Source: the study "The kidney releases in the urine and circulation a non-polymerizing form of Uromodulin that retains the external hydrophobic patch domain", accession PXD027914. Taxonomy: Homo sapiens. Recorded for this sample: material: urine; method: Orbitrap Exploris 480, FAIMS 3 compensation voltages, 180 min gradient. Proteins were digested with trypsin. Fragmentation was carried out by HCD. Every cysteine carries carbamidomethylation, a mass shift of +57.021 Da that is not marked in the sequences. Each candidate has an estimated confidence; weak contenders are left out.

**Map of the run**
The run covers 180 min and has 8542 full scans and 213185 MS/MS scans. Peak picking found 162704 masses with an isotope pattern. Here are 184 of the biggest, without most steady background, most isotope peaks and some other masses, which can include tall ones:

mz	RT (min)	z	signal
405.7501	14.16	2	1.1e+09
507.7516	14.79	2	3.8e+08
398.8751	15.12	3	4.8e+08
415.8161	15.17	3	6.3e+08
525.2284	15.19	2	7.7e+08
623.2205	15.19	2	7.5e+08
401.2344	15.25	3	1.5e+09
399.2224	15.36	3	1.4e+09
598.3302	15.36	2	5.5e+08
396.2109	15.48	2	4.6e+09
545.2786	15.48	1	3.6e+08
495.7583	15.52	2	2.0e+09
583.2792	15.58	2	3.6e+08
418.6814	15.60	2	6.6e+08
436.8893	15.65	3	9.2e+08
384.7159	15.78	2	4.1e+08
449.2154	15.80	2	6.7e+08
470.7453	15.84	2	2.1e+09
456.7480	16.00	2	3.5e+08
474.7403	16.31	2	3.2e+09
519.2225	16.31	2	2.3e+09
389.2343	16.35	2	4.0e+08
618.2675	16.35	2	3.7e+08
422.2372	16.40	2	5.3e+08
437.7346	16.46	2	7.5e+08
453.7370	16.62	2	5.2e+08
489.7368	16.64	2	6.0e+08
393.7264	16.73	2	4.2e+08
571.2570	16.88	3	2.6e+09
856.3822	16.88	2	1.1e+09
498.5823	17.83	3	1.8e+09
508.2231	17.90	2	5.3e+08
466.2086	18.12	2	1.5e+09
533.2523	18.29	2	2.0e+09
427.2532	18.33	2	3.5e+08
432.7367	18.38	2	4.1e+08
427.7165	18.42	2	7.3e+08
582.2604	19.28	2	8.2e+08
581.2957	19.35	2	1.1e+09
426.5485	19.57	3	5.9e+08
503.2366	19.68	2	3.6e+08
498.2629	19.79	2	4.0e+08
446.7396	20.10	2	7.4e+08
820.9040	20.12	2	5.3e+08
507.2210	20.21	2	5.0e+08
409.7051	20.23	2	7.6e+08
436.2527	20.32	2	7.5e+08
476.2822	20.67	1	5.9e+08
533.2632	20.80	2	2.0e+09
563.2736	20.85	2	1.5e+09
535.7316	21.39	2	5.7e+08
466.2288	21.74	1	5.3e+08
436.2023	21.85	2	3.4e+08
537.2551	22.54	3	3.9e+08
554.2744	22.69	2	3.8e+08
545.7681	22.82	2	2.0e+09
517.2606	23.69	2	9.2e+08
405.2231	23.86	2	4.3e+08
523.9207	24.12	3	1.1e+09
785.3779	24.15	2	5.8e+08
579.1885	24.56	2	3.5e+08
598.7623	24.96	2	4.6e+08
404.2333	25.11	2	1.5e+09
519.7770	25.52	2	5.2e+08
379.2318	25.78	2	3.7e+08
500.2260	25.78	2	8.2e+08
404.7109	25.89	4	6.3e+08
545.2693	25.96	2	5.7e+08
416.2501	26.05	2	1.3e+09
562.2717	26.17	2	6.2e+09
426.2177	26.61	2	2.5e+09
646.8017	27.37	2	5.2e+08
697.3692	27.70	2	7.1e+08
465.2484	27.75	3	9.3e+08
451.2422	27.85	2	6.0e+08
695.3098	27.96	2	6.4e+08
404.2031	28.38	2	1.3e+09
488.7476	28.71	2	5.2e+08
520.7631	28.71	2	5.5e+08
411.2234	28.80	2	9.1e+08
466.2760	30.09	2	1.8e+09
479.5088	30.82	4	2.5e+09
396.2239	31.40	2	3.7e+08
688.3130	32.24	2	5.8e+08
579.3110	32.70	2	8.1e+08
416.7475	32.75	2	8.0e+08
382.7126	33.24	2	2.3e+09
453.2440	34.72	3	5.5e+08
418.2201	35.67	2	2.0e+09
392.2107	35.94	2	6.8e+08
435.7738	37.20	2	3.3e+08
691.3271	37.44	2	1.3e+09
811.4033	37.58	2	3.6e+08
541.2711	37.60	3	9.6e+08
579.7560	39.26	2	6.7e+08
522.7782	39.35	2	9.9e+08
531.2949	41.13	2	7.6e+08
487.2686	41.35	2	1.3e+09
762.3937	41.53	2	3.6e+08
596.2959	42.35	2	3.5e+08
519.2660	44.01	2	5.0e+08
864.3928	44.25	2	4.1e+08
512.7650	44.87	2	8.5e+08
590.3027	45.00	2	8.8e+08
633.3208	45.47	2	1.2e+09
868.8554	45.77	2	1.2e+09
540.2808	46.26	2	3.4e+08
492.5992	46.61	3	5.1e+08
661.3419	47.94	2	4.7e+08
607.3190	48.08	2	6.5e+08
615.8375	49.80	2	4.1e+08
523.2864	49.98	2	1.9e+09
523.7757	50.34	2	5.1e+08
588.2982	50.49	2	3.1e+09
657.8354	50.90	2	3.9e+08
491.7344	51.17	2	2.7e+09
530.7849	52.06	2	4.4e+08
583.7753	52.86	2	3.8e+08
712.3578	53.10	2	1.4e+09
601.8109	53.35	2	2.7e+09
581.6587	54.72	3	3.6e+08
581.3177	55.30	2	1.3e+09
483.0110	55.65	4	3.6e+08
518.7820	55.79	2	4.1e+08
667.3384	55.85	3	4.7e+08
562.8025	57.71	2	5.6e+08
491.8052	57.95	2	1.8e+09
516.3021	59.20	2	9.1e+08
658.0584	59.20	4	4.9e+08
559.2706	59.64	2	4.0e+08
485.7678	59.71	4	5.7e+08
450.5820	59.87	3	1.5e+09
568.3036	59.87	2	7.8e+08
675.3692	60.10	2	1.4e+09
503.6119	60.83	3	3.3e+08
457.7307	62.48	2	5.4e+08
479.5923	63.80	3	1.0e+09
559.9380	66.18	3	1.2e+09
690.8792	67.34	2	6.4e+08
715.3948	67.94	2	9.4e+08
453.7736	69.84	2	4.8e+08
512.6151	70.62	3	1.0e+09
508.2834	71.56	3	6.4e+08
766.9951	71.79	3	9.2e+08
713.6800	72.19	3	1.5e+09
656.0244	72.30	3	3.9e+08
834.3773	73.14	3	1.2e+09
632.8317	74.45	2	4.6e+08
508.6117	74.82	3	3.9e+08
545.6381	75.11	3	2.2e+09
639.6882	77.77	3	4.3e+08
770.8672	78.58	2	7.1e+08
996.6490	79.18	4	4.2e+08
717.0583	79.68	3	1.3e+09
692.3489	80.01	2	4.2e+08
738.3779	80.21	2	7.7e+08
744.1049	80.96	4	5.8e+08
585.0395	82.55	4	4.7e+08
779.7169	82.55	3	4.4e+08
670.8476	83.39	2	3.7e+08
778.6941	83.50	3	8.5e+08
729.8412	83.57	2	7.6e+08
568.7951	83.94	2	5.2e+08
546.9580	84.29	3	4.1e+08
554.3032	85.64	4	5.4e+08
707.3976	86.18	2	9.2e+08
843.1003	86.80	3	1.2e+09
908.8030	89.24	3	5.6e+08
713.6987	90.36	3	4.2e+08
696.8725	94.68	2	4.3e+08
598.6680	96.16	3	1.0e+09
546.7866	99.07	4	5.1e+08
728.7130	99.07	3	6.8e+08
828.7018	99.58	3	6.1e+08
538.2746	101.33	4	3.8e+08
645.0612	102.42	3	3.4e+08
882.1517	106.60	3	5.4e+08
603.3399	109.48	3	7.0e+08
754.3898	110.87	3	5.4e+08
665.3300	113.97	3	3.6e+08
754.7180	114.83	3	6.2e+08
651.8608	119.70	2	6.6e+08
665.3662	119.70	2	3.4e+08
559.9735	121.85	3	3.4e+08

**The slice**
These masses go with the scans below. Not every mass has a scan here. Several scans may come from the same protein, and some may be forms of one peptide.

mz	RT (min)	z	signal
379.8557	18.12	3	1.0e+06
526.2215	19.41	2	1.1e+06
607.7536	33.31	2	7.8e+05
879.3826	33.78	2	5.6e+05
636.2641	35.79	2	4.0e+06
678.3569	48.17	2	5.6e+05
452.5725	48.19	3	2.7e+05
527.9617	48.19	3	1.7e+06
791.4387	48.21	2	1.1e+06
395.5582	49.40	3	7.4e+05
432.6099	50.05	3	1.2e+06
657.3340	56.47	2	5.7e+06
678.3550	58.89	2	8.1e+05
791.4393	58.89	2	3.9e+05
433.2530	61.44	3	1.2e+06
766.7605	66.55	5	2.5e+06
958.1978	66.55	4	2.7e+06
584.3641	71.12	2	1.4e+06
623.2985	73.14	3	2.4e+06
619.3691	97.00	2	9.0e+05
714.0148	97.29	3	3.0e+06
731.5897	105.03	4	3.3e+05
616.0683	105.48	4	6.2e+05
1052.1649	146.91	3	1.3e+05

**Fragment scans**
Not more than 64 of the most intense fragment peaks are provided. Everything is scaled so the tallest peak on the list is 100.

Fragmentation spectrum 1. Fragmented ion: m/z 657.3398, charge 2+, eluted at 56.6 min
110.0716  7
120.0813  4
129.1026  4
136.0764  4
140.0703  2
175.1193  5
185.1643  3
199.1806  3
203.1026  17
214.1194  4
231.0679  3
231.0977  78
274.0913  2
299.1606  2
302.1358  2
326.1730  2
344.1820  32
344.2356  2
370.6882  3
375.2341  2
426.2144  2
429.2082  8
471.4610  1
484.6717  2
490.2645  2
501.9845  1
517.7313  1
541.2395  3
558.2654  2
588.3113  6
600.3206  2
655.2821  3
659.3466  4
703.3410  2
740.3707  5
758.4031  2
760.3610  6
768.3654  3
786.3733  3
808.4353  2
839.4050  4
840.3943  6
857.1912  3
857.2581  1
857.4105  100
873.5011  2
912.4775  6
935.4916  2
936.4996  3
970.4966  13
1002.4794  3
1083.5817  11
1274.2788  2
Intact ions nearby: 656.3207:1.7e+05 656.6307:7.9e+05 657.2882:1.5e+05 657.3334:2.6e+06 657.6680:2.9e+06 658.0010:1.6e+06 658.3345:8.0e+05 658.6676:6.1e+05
Top candidate: TELLPGDRDNLA
Confidence: very high
Source protein: Insulin-like growth factor-binding protein 7 (IGFBP7, Q16270)
Labelled peaks: 203.10 [a2]; 231.10 [b2]; 326.17 [b3-H2O]; 344.18 [b3]; 429.21 [y8++]; 541.24 [PGDRD internal]; 588.31 [y5]; 655.28 [PGDRDN internal]; 703.34 [y6]; 760.36 [y7]; 839.41 [y8-H2O]; 857.41 [y8]; 970.50 [y9]; 1083.58 [y10]

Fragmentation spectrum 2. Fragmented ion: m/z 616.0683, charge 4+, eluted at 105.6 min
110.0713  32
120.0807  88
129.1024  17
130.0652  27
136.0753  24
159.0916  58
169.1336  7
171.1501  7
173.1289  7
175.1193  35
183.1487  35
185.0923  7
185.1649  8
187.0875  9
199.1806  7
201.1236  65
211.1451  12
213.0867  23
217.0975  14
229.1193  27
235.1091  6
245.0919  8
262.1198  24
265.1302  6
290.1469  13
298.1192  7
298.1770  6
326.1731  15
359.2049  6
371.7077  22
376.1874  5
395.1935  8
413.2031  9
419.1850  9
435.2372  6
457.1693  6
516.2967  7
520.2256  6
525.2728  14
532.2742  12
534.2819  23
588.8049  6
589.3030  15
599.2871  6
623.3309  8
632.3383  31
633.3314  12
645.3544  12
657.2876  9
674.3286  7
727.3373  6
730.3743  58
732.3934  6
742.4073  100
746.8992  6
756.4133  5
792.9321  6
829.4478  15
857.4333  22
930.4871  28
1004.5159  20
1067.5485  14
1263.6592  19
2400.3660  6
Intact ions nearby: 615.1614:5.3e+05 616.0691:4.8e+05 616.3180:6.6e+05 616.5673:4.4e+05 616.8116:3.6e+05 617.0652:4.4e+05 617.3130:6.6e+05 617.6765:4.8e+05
Top candidate: FNPN[Deamidated]ISWQPIPVHTVPITEDR
Confidence: high
Source protein: Lysosomal acid phosphatase (ACP2, P11117)
Labelled peaks: 110.07 [imm. H]; 120.08 [imm. F]; 159.09 [imm. W]; 173.13 [IS-CO internal]; 175.12 [y1]; 183.15 [PI-CO internal]; 185.09 [PN[Deamidated]-CO internal]; 201.12 [IS internal]; 211.15 [PI internal]; 213.09 [PN[Deamidated] internal]; 229.12 [N[Deamidated]I internal]; 245.09 [b2-NH3]; 262.12 [b2]; 290.15 [y2]; 298.18 [TVP internal]; 326.17 [PN[Deamidated]I internal]; 413.20 [PN[Deamidated]IS internal]; 419.19 [y3]; 435.24 [PVHT internal]; 457.17 [b4-NH3]; 525.27 [y9-H2O++]; 534.28 [y9++]; 599.29 [PN[Deamidated]ISW internal]; 623.33 [y11-H2O++]; 632.34 [y11++]; 633.33 [y5]; 657.29 [b6-NH3]; 727.34 [PN[Deamidated]ISWQ internal]; 730.37 [y6]; 792.93 [y14-NH3++]; 829.45 [y7]; 857.43 [b15-H2O++]; 930.49 [y8]; 1067.55 [y9]; 1263.66 [y11]

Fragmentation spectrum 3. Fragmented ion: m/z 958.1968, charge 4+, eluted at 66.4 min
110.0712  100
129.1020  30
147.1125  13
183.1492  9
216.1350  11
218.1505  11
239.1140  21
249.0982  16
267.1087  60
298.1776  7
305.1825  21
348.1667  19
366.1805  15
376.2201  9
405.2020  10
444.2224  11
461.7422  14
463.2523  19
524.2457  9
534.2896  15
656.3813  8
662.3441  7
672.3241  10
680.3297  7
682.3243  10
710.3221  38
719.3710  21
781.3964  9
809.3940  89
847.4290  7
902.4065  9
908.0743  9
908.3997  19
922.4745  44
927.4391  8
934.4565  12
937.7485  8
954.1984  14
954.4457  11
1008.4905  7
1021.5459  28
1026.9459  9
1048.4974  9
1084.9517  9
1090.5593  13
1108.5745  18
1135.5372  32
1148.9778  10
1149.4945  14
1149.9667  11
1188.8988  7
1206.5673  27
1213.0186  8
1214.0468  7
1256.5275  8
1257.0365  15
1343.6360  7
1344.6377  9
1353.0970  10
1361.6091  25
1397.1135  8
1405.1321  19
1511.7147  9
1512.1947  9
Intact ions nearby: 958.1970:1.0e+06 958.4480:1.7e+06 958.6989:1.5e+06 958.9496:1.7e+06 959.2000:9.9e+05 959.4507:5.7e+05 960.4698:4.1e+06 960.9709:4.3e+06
Top candidate: HEVTGWVLVSPLSKEDAGEYECHASNSQGQASASAK
Confidence: very high
Source protein: Insulin-like growth factor-binding protein 7 (IGFBP7, Q16270)
Labelled peaks: 110.07 [imm. H]; 129.10 [y1-H2O]; 147.11 [y1]; 216.14 [SK internal]; 218.15 [y2]; 239.11 [a2]; 249.10 [b2-H2O]; 267.11 [b2]; 298.18 [SPL internal]; 305.18 [y3]; 348.17 [b3-H2O]; 366.18 [b3]; 376.22 [y4]; 405.20 [b7++]; 444.22 [VTGW internal]; 461.74 [b8++]; 463.25 [y5]; 524.25 [b5]; 534.29 [y6]; 662.34 [y7]; 672.32 [y14++]; 710.32 [b6]; 719.37 [y8]; 781.40 [a7]; 809.39 [b7]; 847.43 [y9]; 908.07 [y26+++]; 922.47 [b8]; 934.46 [y10]; 1021.55 [b9]; 1026.95 [y20++]; 1048.50 [y11]; 1090.56 [b10-H2O]; 1108.57 [b10]; 1135.54 [y12]; 1148.98 [y22++]; 1206.57 [y13]; 1213.02 [y23++]; 1256.53 [y24++]; 1257.04 [y24++ iso1]; 1343.64 [y14]; 1344.64 [y14 iso1]; 1353.10 [y26-NH3++]; 1361.61 [y26++]; 1405.13 [y27++]

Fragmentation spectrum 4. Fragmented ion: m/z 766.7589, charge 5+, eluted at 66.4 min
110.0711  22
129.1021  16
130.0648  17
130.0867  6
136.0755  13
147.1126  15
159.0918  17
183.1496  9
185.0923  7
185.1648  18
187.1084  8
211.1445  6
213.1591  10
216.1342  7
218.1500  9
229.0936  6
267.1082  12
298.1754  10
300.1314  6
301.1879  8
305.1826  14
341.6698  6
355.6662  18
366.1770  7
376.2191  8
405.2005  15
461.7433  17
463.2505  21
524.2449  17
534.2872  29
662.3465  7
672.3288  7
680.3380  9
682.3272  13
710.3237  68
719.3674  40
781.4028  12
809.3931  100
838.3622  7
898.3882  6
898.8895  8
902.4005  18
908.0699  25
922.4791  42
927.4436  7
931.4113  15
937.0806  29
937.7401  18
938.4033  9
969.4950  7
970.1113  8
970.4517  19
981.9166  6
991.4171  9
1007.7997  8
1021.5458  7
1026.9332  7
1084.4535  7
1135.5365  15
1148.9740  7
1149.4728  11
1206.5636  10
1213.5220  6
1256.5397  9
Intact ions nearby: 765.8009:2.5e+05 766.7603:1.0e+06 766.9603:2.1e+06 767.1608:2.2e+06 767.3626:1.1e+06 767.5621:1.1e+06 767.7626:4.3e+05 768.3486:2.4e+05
Same neutral mass as scan 3, at another charge and at about the same time. The peaks in common include scan 3's y7, y8, y12, y13, y20++, y22++, y24++ and y26+++.
Top candidate: HEVTGWVLVSPLSKEDAGEYECHASNSQGQASASAK
Confidence: very high
Source protein: Insulin-like growth factor-binding protein 7 (IGFBP7, Q16270)
Labelled peaks: 110.07 [imm. H]; 129.10 [y1-H2O]; 130.09 [y1-NH3]; 136.08 [imm. Y]; 147.11 [y1]; 159.09 [imm. W]; 183.15 [PL-CO internal]; 185.09 [SP internal]; 185.16 [VL-CO internal]; 187.11 [VS internal]; 211.14 [PL internal]; 213.16 [VL internal]; 216.13 [SK internal]; 218.15 [y2]; 267.11 [b2]; 298.18 [SPL internal]; 305.18 [y3]; 355.67 [b6++]; 366.18 [b3]; 376.22 [y4]; 405.20 [b7++]; 461.74 [b8++]; 463.25 [y5]; 524.24 [b5]; 534.29 [y6]; 662.35 [y7]; 682.33 [a6]; 710.32 [b6]; 719.37 [y8]; 781.40 [a7]; 809.39 [b7]; 898.39 [y17++]; 898.89 [y17++ iso1]; 908.07 [y26+++]; 922.48 [b8]; 937.08 [y27+++]; 970.11 [y28+++]; 970.45 [y28+++ iso1]; 991.42 [y19++]; 1007.80 [y29+++]; 1021.55 [b9]; 1026.93 [y20++]; 1084.45 [y21++]; 1135.54 [y12]; 1148.97 [y22++]; 1149.47 [y22++ iso1]; 1206.56 [y13]; 1256.54 [y24++]

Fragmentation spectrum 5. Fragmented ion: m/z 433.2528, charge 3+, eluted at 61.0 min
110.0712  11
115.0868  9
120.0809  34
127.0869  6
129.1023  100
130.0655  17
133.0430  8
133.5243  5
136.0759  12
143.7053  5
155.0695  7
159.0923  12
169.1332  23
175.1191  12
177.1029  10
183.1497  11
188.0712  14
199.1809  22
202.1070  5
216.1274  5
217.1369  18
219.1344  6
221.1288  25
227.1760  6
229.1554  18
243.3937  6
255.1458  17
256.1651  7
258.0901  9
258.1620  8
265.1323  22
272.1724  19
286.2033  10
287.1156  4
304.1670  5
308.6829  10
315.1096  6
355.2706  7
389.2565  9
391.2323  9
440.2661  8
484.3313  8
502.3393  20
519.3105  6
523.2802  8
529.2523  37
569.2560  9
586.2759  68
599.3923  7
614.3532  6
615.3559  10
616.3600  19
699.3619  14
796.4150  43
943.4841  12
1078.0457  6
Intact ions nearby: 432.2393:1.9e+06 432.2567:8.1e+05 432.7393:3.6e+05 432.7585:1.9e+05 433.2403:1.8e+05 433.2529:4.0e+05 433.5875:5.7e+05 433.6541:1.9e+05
Top candidate: LLKFPLGPCPR
Confidence: very high
Source protein: Lysosomal acid phosphatase (ACP2, P11117)
Labelled peaks: 120.08 [imm. F]; 133.04 [imm. C(cam)]; 169.13 [b3-H2O++]; 175.12 [y1]; 199.18 [a2]; 227.18 [b2]; 255.15 [y2-NH3]; 258.09 [PC internal]; 265.13 [y4++]; 272.17 [y2]; 355.27 [b3]; 389.26 [LKF internal]; 484.33 [b4-H2O]; 502.34 [b4]; 529.25 [y4]; 569.26 [y5-NH3]; 586.28 [y5]; 599.39 [b5]; 699.36 [y6]; 796.42 [y7]; 943.48 [y8]

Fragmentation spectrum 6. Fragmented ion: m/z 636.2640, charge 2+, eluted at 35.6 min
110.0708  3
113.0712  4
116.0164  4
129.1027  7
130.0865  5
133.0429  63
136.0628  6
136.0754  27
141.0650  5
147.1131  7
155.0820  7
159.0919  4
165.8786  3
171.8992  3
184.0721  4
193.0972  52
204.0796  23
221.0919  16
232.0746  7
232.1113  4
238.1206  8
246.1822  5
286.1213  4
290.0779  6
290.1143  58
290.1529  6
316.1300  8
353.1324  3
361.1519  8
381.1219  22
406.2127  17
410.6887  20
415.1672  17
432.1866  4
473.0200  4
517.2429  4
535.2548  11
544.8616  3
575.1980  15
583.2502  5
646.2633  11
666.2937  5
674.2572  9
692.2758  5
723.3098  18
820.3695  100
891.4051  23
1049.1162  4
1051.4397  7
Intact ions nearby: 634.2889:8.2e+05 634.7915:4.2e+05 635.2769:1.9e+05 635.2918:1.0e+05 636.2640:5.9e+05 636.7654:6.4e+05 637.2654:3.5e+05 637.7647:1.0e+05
Top candidate: GYCAPGMECVK
Confidence: very high
Source protein: Insulin-like growth factor-binding protein 7 (IGFBP7, Q16270)
Labelled peaks: 129.10 [y1-H2O]; 130.09 [y1-NH3]; 133.04 [imm. C(cam)]; 136.08 [imm. Y]; 147.11 [y1]; 155.08 [PG internal]; 193.10 [a2]; 204.08 [CA-CO internal]; 221.09 [b2]; 232.07 [CA internal]; 246.18 [y2]; 286.12 [PGM internal]; 353.13 [a3]; 381.12 [b3]; 406.21 [y3]; 410.69 [y7++]; 415.17 [PGME internal]; 517.24 [y4-H2O]; 535.25 [y4]; 575.20 [PGMEC internal]; 666.29 [y5]; 723.31 [y6]; 820.37 [y7]; 891.41 [y8]; 1051.44 [y9]

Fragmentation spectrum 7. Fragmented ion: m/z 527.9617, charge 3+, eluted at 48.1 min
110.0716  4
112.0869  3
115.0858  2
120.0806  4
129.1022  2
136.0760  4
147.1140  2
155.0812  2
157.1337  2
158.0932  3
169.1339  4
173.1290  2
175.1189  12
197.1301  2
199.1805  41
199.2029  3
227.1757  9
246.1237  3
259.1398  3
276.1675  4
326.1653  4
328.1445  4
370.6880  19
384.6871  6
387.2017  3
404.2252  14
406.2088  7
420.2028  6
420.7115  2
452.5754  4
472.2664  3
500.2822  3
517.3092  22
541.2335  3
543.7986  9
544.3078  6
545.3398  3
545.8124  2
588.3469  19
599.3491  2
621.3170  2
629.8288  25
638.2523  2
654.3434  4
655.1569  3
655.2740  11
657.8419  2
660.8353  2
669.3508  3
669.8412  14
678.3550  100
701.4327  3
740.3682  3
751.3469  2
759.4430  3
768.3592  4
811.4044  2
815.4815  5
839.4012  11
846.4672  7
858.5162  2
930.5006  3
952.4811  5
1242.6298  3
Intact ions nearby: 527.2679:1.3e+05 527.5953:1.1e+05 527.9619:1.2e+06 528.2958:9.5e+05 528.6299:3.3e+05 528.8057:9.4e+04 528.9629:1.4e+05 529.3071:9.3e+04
Top candidate: LLPGDRDNLAIQTR
Confidence: very high
Source protein: Insulin-like growth factor-binding protein 7 (IGFBP7, Q16270)
Labelled peaks: 112.09 [imm. R-NH3]; 155.08 [PG internal]; 158.09 [y1-NH3]; 175.12 [y1]; 199.18 [a2]; 227.18 [b2]; 259.14 [y2-NH3]; 276.17 [y2]; 387.20 [y3-NH3]; 404.23 [y3]; 452.58 [y12+++]; 500.28 [y4-NH3]; 517.31 [y4]; 541.23 [PGDRD internal]; 588.35 [y5]; 621.32 [y11-NH3++]; 629.83 [y11++]; 669.35 [y12-H2O++]; 669.84 [y12-NH3++]; 678.36 [y12++]; 701.43 [y6]; 815.48 [y7]; 930.50 [y8]

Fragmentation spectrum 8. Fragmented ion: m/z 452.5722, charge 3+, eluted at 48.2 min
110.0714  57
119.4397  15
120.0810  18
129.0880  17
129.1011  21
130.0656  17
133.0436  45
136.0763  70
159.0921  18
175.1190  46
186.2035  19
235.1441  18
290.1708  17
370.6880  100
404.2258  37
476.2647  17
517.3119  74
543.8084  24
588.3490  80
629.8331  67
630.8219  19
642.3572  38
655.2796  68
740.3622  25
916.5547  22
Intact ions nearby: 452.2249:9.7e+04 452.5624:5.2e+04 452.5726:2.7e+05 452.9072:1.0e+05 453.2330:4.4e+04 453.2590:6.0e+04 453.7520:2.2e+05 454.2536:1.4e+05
Compared with scan 7, this peptide measures about 226.17 Da lighter. The two peak together, so the shorter may have broken off the longer in the ion source. The peaks in common include that scan's y1, y3, y4, y5 and y11++.
Top candidate: PGDRDNLAIQTR
Confidence: very high
Source protein: Insulin-like growth factor-binding protein 7 (IGFBP7, Q16270)
Labelled peaks: 175.12 [y1]; 404.23 [y3]; 517.31 [y4]; 543.81 [y9++]; 588.35 [y5]; 629.83 [y11++]; 655.28 [b6]

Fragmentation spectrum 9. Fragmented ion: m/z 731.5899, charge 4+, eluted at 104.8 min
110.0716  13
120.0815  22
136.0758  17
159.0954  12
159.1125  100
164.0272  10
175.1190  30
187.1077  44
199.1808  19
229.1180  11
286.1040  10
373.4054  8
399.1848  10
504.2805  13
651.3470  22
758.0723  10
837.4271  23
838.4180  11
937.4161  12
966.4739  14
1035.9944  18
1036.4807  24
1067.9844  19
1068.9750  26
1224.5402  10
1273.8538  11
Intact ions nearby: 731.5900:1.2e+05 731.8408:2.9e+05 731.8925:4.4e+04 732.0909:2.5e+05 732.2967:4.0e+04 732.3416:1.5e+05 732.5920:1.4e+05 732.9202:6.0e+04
Top candidate: SVILDCTPTGTHDHYM[Oxidation]LEWFLTDR
Confidence: high
Source protein: Basal cell adhesion molecule (BCAM, P50895)
Labelled peaks: 110.07 [imm. H]; 120.08 [imm. F]; 136.08 [imm. Y]; 159.11 [a2]; 175.12 [y1]; 187.11 [b2]; 229.12 [LD internal]; 504.28 [y4]; 651.35 [y5]; 837.43 [y6]; 966.47 [y7]; 1035.99 [y17-CH4SO++]; 1067.98 [y17++]

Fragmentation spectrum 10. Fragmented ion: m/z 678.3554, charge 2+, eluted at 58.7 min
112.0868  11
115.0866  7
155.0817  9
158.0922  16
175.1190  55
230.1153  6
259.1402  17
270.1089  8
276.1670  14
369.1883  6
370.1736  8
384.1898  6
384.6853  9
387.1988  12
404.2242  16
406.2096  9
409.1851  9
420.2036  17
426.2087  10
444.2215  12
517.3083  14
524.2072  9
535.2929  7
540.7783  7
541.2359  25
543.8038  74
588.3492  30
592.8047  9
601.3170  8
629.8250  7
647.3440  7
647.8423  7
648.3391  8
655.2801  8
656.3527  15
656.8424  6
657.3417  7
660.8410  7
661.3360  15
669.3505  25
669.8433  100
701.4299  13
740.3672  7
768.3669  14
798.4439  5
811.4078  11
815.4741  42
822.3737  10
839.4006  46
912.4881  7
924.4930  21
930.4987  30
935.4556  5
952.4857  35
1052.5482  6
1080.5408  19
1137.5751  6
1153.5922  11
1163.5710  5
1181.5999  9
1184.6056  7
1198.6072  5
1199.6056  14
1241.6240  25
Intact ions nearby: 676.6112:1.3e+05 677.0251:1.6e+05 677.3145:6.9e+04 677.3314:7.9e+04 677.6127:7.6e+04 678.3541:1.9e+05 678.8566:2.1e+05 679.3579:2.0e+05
Same neutral mass as scan 8, in a different charge state, but 11 min later. Shared peaks include scan 8's b6, y1, y3, y4, y5, y9++ and y11++.
Top candidate: PGDRDNLAIQTR
Confidence: very high
Source protein: Insulin-like growth factor-binding protein 7 (IGFBP7, Q16270)
Labelled peaks: 112.09 [imm. R-NH3]; 155.08 [b2]; 158.09 [y1-NH3]; 175.12 [y1]; 230.12 [QT internal]; 259.14 [y2-NH3]; 270.11 [b3]; 276.17 [y2]; 384.69 [b7++]; 387.20 [y3-NH3]; 404.22 [y3]; 409.19 [b4-NH3]; 420.20 [b8++]; 426.21 [b4]; 517.31 [y4]; 524.21 [b5-NH3]; 535.29 [y9-NH3++]; 540.78 [b10++]; 541.24 [b5]; 543.80 [y9++]; 588.35 [y5]; 592.80 [y10-NH3++]; 601.32 [y10++]; 629.83 [y11++]; 655.28 [b6]; 669.35 [precursor-H2O++]; 669.84 [precursor-NH3++]; 701.43 [y6]; 740.37 [a7]; 768.37 [b7]; 798.44 [y7-NH3]; 811.41 [a8]; 815.47 [y7]; 822.37 [b8-NH3]; 839.40 [b8]; 912.49 [y8-H2O]; 924.49 [a9]; 930.50 [y8]; 935.46 [b9-NH3]; 952.49 [b9]; 1052.55 [a10]; 1080.54 [b10]; 1153.59 [a11]; 1163.57 [b11-H2O]; 1181.60 [b11]; 1184.61 [y10-NH3]; 1241.62 [y11-NH3]

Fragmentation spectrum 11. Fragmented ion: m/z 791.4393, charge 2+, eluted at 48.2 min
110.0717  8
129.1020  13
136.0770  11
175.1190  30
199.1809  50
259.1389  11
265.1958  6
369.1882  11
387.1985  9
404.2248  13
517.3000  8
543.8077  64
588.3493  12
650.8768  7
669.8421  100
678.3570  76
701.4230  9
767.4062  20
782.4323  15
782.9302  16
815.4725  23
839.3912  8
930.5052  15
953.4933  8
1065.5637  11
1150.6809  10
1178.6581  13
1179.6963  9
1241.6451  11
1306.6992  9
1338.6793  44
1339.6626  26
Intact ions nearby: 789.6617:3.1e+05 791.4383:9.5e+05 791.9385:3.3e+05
The same neutral mass as scan 7, in a different charge state and at about the same time. Shared peaks include scan 7's y1, y3, y4, y5, y6, y7, y8 and y12++.
Top candidate: LLPGDRDNLAIQTR
Confidence: very high
Source protein: Insulin-like growth factor-binding protein 7 (IGFBP7, Q16270)
Labelled peaks: 175.12 [y1]; 199.18 [a2]; 259.14 [y2-NH3]; 387.20 [y3-NH3]; 404.22 [y3]; 517.30 [y4]; 543.81 [y9++]; 588.35 [y5]; 669.84 [y12-NH3++]; 678.36 [y12++]; 701.42 [y6]; 767.41 [b7]; 782.43 [precursor-H2O++]; 782.93 [precursor-NH3++]; 815.47 [y7]; 930.51 [y8]; 1065.56 [b10]; 1178.66 [b11]; 1241.65 [y11-NH3]; 1306.70 [b12]; 1338.68 [y12-NH3]

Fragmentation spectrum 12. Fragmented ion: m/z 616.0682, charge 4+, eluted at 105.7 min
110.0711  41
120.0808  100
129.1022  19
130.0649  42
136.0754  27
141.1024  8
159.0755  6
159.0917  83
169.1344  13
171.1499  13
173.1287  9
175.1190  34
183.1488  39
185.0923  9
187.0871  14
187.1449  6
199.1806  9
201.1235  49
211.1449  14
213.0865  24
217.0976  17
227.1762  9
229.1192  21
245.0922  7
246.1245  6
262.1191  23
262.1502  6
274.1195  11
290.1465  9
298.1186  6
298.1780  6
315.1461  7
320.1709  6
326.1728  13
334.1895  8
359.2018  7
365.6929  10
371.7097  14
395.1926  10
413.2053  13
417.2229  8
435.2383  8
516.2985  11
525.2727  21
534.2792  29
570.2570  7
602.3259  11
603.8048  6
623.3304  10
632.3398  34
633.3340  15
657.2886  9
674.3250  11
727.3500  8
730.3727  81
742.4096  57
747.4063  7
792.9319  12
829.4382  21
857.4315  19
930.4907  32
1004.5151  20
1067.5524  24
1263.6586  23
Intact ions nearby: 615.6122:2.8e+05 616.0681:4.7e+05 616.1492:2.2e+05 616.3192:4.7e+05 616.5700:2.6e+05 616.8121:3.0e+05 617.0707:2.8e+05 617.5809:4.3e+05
Same precursor as scan 2 and at about the same time. The peaks in common include that scan's y2, y6, y7, y8, y9, y9++, y11 and y11++.
Top candidate: FNPN[Deamidated]ISWQPIPVHTVPITEDR
Confidence: high
Source protein: Lysosomal acid phosphatase (ACP2, P11117)
Labelled peaks: 110.07 [imm. H]; 120.08 [imm. F]; 159.09 [imm. W]; 173.13 [IS-CO internal]; 175.12 [y1]; 183.15 [PI-CO internal]; 185.09 [PN[Deamidated]-CO internal]; 201.12 [IS internal]; 211.14 [PI internal]; 213.09 [PN[Deamidated] internal]; 229.12 [N[Deamidated]I internal]; 245.09 [b2-NH3]; 246.12 [SW-CO internal]; 262.12 [b2]; 274.12 [SW internal]; 290.15 [y2]; 298.18 [TVP internal]; 315.15 [WQ internal]; 326.17 [PN[Deamidated]I internal]; 334.19 [PVH internal]; 365.69 [y6++]; 413.21 [PN[Deamidated]IS internal]; 435.24 [PVHT internal]; 525.27 [y9-H2O++]; 534.28 [y9++]; 570.26 [b5-NH3]; 623.33 [y11-H2O++]; 632.34 [y11++]; 657.29 [b6-NH3]; 730.37 [y6]; 792.93 [y14-NH3++]; 829.44 [y7]; 930.49 [y8]; 1067.55 [y9]; 1263.66 [y11]

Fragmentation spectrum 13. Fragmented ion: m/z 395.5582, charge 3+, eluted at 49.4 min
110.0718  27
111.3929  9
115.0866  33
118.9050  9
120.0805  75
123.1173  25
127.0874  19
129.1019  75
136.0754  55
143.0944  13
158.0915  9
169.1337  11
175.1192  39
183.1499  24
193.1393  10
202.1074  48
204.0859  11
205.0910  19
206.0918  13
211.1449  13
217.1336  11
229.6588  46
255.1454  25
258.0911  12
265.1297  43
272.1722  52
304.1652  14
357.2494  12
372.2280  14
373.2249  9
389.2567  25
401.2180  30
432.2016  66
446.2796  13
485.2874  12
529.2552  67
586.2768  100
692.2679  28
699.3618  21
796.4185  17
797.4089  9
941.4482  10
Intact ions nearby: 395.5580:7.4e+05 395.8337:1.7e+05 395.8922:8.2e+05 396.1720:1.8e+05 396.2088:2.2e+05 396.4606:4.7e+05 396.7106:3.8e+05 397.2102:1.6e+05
Relative to scan 5, this peptide measures about 113.08 Da lighter. Recurring here: that scan's y1, y2, y4, y4++, y5, y6 and y7. Moved by the same mass: that scan's b4 to 389.26 (b3 here).
Top candidate: LKFPLGPCPR
Confidence: very high
Source protein: Lysosomal acid phosphatase (ACP2, P11117)
Labelled peaks: 120.08 [imm. F]; 158.09 [y1-NH3]; 175.12 [y1]; 183.15 [PL-CO internal]; 211.14 [PL internal]; 255.15 [y2-NH3]; 258.09 [PC internal]; 265.13 [y4++]; 272.17 [y2]; 372.23 [b3-NH3]; 373.22 [KFP internal]; 389.26 [b3]; 432.20 [y3]; 529.26 [y4]; 586.28 [y5]; 699.36 [y6]; 796.42 [y7]

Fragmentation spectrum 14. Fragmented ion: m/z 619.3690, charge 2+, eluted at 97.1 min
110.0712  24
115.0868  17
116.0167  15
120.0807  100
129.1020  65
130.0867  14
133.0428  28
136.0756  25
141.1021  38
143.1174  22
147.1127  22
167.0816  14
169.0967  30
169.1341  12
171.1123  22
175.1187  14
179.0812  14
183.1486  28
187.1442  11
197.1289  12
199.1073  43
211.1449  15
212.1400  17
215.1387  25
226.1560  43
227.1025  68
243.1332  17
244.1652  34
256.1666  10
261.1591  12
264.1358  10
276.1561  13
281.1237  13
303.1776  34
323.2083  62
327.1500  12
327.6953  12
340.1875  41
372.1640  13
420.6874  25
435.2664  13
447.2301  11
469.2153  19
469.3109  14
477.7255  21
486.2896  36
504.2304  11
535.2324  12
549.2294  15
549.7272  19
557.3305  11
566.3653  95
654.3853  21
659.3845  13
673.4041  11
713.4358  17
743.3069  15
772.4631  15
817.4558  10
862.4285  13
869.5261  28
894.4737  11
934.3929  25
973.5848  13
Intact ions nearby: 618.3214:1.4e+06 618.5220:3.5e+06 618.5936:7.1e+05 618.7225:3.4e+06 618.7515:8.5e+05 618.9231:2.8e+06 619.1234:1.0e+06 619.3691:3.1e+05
Top candidate: GIPTPVLIWNK
Confidence: high
Source protein: Insulin-like growth factor-binding protein 7 (IGFBP7, Q16270)
Labelled peaks: 129.10 [y1-H2O]; 130.09 [y1-NH3]; 143.12 [a2]; 147.11 [y1]; 171.11 [b2]; 261.16 [y2]; 435.27 [y7++]; 447.23 [y3]; 673.40 [y5]; 772.46 [y6]; 869.53 [y7]

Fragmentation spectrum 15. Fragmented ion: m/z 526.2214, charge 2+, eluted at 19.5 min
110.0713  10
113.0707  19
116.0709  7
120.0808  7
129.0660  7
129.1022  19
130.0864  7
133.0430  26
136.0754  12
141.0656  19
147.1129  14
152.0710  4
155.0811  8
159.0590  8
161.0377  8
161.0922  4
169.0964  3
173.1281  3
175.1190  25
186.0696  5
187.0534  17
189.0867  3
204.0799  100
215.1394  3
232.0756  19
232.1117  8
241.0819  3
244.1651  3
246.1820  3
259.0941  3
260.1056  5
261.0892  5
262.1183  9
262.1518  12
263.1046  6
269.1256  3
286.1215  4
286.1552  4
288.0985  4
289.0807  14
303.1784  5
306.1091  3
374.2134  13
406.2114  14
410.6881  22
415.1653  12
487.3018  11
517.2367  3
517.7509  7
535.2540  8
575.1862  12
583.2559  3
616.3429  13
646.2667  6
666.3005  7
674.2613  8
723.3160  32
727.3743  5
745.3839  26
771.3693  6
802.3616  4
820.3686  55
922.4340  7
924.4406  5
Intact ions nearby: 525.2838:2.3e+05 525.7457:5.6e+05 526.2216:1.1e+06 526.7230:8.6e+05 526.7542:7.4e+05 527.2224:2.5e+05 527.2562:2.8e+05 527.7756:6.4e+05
Relative to scan 6, this peptide measures about 220.09 Da lighter. Recurring here: scan 6's y1, y2, y3, y4, y5, y6, y7 and y7++.
Top candidate: CAPGMECVK
Confidence: very high
Source protein: Insulin-like growth factor-binding protein 7 (IGFBP7, Q16270)
Labelled peaks: 129.10 [y1-H2O]; 130.09 [y1-NH3]; 133.04 [a1]; 147.11 [y1]; 155.08 [PG internal]; 169.10 [AP internal]; 204.08 [a2]; 232.08 [b2]; 232.11 [CV-CO internal]; 246.18 [y2]; 260.11 [CV internal]; 261.09 [ME internal]; 286.12 [PGM internal]; 406.21 [y3]; 410.69 [y7++]; 415.17 [PGME internal]; 535.25 [y4]; 666.30 [y5]; 674.26 [PGMECV internal]; 723.32 [y6]; 802.36 [y7-H2O]; 820.37 [y7]

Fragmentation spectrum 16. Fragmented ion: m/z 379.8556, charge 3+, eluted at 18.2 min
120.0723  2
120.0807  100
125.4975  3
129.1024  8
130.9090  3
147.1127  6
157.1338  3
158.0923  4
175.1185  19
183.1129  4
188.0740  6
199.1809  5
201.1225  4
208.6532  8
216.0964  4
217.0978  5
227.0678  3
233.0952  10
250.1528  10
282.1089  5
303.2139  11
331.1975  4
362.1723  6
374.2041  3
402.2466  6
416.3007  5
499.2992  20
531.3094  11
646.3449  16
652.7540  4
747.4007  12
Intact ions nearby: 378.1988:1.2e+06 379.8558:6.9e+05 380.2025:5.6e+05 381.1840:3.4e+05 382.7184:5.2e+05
Top candidate: FNETDDLKR
Confidence: very high
Source protein: Plastin-3 (PLS3, P13797)
Labelled peaks: 120.08 [imm. F]; 158.09 [y1-NH3]; 175.12 [y1]; 208.65 [y3++]; 303.21 [y2]; 374.20 [y6++]; 416.30 [y3]; 747.40 [y6]

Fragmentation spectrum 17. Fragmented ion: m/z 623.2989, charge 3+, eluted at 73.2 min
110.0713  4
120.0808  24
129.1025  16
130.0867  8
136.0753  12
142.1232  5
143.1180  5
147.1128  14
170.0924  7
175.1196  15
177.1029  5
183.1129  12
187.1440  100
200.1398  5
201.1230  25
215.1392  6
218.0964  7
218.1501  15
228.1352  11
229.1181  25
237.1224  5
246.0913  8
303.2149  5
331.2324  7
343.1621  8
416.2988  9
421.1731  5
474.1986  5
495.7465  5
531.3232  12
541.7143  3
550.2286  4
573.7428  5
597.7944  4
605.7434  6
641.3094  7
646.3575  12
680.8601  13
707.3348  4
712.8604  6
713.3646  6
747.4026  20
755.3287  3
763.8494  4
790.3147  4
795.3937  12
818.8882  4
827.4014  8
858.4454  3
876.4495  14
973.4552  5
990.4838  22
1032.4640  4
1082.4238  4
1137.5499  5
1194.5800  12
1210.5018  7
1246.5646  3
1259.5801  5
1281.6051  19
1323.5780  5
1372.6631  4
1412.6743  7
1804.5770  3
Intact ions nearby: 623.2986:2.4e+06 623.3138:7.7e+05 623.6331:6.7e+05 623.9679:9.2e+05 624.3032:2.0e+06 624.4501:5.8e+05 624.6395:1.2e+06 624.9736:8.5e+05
Relative to scan 16, the neutral mass is about 730.33 Da heavier. Recurring here: that scan's y1, y2, y3 and y6.
Top candidate: IDINMSGFNETDDLKR
Confidence: very high
Source protein: Plastin-3 (PLS3, P13797)
Labelled peaks: 120.08 [imm. F]; 175.12 [y1]; 200.14 [y3-NH3++]; 201.12 [a2]; 218.10 [NM-CO internal]; 228.14 [IN internal]; 229.12 [b2]; 246.09 [NM internal]; 303.21 [y2]; 343.16 [DIN internal]; 416.30 [y3]; 495.75 [y8++]; 531.32 [y4]; 597.79 [y10++]; 641.31 [y11++]; 646.36 [y5]; 747.40 [y6]; 755.33 [y13-NH3++]; 763.85 [y13++]; 858.45 [y7-H2O]; 876.45 [y7]; 973.46 [y8-NH3]; 990.48 [y8]; 1137.55 [y9]; 1194.58 [y10]; 1281.61 [y11]; 1412.67 [y12]

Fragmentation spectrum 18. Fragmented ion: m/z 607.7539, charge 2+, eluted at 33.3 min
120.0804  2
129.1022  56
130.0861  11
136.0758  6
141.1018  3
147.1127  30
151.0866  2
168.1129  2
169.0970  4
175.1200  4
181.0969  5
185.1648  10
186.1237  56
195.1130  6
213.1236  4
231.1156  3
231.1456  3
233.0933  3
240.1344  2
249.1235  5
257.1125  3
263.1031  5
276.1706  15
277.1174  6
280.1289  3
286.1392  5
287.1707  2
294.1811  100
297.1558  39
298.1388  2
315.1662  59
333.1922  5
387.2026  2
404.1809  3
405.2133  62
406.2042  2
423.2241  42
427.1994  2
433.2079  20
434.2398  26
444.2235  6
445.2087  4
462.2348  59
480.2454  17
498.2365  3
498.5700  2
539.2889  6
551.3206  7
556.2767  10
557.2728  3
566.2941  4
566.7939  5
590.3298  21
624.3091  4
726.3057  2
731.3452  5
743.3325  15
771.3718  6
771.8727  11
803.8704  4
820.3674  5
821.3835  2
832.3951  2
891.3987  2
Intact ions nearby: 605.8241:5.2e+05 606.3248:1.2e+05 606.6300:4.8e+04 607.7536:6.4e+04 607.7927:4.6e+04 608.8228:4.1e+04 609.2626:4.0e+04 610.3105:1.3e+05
Top candidate: YCAPGMECVK
Confidence: low
Source protein: Insulin-like growth factor-binding protein 7 (IGFBP7, Q16270), if the peptide is right
Labelled peaks: 129.10 [y1-H2O]; 130.09 [y1-NH3]; 136.08 [imm. Y]; 147.11 [y1]; 406.20 [y3]; 820.37 [y7]; 891.40 [y8]

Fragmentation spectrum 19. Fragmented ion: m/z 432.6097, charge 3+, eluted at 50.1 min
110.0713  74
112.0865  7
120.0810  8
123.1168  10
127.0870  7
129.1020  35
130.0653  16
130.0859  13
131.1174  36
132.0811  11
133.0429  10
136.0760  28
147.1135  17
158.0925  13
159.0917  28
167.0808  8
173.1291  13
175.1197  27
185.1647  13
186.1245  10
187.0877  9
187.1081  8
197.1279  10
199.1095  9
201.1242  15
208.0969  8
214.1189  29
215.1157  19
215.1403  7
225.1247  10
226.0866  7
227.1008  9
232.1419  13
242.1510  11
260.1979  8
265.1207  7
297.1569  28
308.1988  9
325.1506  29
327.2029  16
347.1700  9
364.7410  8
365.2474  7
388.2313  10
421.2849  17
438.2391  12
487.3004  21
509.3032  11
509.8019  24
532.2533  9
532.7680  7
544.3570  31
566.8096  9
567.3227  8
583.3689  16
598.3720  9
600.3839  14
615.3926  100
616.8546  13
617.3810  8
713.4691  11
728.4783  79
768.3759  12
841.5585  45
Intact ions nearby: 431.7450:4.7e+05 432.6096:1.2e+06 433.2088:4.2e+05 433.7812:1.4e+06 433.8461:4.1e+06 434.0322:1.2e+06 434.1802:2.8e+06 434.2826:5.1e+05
Top candidate: LQGGVLLAQIRK
Confidence: very high
Source protein: Lysosomal acid phosphatase (ACP2, P11117)
Labelled peaks: 112.09 [imm. R-NH3]; 129.10 [y1-H2O]; 130.09 [y1-NH3]; 147.11 [y1]; 214.12 [GGV internal]; 225.12 [b2-NH3]; 242.15 [b2]; 308.20 [y5++]; 327.20 [GGVL internal]; 364.74 [y6++]; 421.28 [y7++]; 438.24 [b5-NH3]; 544.36 [y4]; 598.37 [y5-NH3]; 615.39 [y5]; 728.48 [y6]; 841.56 [y7]

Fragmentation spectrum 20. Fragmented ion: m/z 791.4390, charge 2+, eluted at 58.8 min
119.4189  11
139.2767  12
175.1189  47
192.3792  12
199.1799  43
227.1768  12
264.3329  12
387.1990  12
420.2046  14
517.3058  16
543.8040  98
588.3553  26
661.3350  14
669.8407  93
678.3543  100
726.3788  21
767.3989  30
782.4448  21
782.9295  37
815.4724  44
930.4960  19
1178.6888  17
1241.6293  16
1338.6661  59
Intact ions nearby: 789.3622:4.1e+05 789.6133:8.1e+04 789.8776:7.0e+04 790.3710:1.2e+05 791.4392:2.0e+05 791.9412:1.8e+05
The same neutral mass as scan 7, in a different charge state, but 11 min later. Shared peaks include scan 7's b2, y1, y4, y5, y7, y8 and y12++.
Top candidate: LLPGDRDNLAIQTR
Confidence: very high
Source protein: Insulin-like growth factor-binding protein 7 (IGFBP7, Q16270)
Labelled peaks: 175.12 [y1]; 199.18 [a2]; 227.18 [b2]; 387.20 [y3-NH3]; 517.31 [y4]; 543.80 [y9++]; 588.36 [y5]; 669.84 [y12-NH3++]; 678.35 [y12++]; 726.38 [y13-NH3++]; 767.40 [b7]; 782.44 [precursor-H2O++]; 782.93 [precursor-NH3++]; 815.47 [y7]; 930.50 [y8]; 1241.63 [y11-NH3]; 1338.67 [y12-NH3]

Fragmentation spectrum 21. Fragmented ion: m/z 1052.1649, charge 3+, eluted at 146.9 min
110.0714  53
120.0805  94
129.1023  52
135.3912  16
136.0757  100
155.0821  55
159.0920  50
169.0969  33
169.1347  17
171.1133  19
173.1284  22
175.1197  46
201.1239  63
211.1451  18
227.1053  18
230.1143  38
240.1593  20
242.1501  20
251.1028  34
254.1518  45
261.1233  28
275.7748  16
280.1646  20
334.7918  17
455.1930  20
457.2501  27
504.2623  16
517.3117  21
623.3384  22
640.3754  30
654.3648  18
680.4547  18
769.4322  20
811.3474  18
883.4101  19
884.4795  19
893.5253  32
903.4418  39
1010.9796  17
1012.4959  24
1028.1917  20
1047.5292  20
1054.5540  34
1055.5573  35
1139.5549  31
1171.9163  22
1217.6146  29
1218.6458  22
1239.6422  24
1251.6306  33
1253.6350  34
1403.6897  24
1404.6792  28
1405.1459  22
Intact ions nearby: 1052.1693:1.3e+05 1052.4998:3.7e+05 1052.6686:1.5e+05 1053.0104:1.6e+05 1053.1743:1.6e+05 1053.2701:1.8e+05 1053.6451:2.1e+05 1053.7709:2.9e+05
Top candidate: no confident match

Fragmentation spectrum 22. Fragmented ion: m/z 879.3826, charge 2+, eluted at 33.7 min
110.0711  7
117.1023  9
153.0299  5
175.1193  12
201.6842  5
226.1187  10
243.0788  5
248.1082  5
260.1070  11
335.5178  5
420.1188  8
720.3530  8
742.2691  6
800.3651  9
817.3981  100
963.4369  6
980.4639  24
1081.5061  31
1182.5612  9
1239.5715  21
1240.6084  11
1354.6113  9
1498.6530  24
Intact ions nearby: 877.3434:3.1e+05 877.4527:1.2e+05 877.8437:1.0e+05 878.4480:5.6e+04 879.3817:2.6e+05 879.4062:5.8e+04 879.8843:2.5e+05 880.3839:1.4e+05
Top candidate: VCGSDGTTYPSGCQLR
Confidence: very high
Source protein: Insulin-like growth factor-binding protein 7 (IGFBP7, Q16270)
Labelled peaks: 175.12 [y1]; 260.11 [b2]; 420.12 [CGSD internal]; 720.35 [y6]; 800.37 [y7-NH3]; 817.40 [y7]; 963.44 [y8-NH3]; 980.46 [y8]; 1081.51 [y9]; 1182.56 [y10]; 1239.57 [y11]; 1354.61 [y12]; 1498.65 [y14]

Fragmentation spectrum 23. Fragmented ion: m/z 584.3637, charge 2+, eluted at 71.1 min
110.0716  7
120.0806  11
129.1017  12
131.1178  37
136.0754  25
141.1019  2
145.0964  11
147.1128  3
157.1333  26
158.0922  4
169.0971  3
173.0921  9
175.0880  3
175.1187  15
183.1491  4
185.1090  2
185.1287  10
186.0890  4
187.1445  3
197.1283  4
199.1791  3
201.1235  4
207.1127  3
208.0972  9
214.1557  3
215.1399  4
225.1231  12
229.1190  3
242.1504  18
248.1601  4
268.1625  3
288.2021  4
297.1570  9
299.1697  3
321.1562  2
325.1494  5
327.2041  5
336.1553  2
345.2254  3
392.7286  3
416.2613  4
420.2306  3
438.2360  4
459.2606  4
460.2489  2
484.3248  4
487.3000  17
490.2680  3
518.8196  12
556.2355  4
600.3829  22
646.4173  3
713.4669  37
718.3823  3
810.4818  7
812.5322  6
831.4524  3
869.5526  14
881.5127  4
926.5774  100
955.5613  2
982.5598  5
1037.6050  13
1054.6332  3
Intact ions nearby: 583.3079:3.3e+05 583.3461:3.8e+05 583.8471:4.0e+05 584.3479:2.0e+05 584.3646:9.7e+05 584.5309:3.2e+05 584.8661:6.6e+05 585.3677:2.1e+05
Relative to scan 19, the neutral mass is about 128.09 Da lighter. The peaks in common include scan 19's b2. Moved by the same mass: scan 19's y4 to 416.26 (y3 here), y5 to 487.30 (y4 here), y6 to 600.38 (y5 here), y7 to 713.47 (y6 here).
Top candidate: LQGGVLLAQIR
Confidence: very high
Source protein: Lysosomal acid phosphatase (ACP2, P11117)
Labelled peaks: 157.13 [LA-CO internal]; 158.09 [y1-NH3]; 175.12 [y1]; 185.13 [LA internal]; 186.09 [QG internal]; 214.16 [a2]; 225.12 [b2-NH3]; 242.15 [b2]; 288.20 [y2]; 299.17 [b3]; 327.20 [GGVL internal]; 416.26 [y3]; 438.24 [b5-NH3]; 487.30 [y4]; 600.38 [y5]; 713.47 [y6]; 812.53 [y7]; 869.55 [y8]; 926.58 [y9]; 1037.61 [y10-NH3]; 1054.63 [y10]

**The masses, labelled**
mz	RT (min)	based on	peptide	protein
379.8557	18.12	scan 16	FNETDDLKR	PLS3
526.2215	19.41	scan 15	CAPGMECVK	IGFBP7
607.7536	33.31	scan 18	YCAPGMECVK (only a guess)	IGFBP7, if the peptide is right
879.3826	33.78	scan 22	VCGSDGTTYPSGCQLR	IGFBP7
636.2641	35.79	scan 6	GYCAPGMECVK	IGFBP7
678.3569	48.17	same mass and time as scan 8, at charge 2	PGDRDNLAIQTR	IGFBP7
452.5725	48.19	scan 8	PGDRDNLAIQTR	IGFBP7
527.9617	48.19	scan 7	LLPGDRDNLAIQTR	IGFBP7
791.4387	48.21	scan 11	LLPGDRDNLAIQTR	IGFBP7
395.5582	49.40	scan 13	LKFPLGPCPR	ACP2
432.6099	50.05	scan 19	LQGGVLLAQIRK	ACP2
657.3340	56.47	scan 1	TELLPGDRDNLA	IGFBP7
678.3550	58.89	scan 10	PGDRDNLAIQTR	IGFBP7
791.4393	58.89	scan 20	LLPGDRDNLAIQTR	IGFBP7
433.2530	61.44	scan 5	LLKFPLGPCPR	ACP2
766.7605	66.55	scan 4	HEVTGWVLVSPLSKEDAGEYECHASNSQGQASASAK	IGFBP7
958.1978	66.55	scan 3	HEVTGWVLVSPLSKEDAGEYECHASNSQGQASASAK	IGFBP7
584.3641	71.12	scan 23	LQGGVLLAQIR	ACP2
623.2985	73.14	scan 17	IDINMSGFNETDDLKR	PLS3
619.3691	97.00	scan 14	GIPTPVLIWNK	IGFBP7
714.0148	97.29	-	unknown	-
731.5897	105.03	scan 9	SVILDCTPTGTHDHYM[Oxidation]LEWFLTDR	BCAM
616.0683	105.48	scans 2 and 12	FNPN[Deamidated]ISWQPIPVHTVPITEDR	ACP2
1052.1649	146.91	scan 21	unknown	-

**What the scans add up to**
- Scans 1, 3, 4, 6, 7, 8, 10, 11, 14, 15, 20 and 22: 8 peptides of Insulin-like growth factor-binding protein 7 (IGFBP7, Q16270). These scans cover residues 79-89, 119-134, 185-195, 206-221 and 227-262 of its 282 residues. Scan 18 may belong here too.
- Scans 2, 5, 12, 13, 19 and 23: 5 peptides of Lysosomal acid phosphatase (ACP2, P11117). These scans cover residues 130-161 and 255-266 of its 423 residues.
- Scans 16 and 17: 2 peptides of Plastin-3 (PLS3, P13797). These scans cover residues 321-336 of its 630 residues.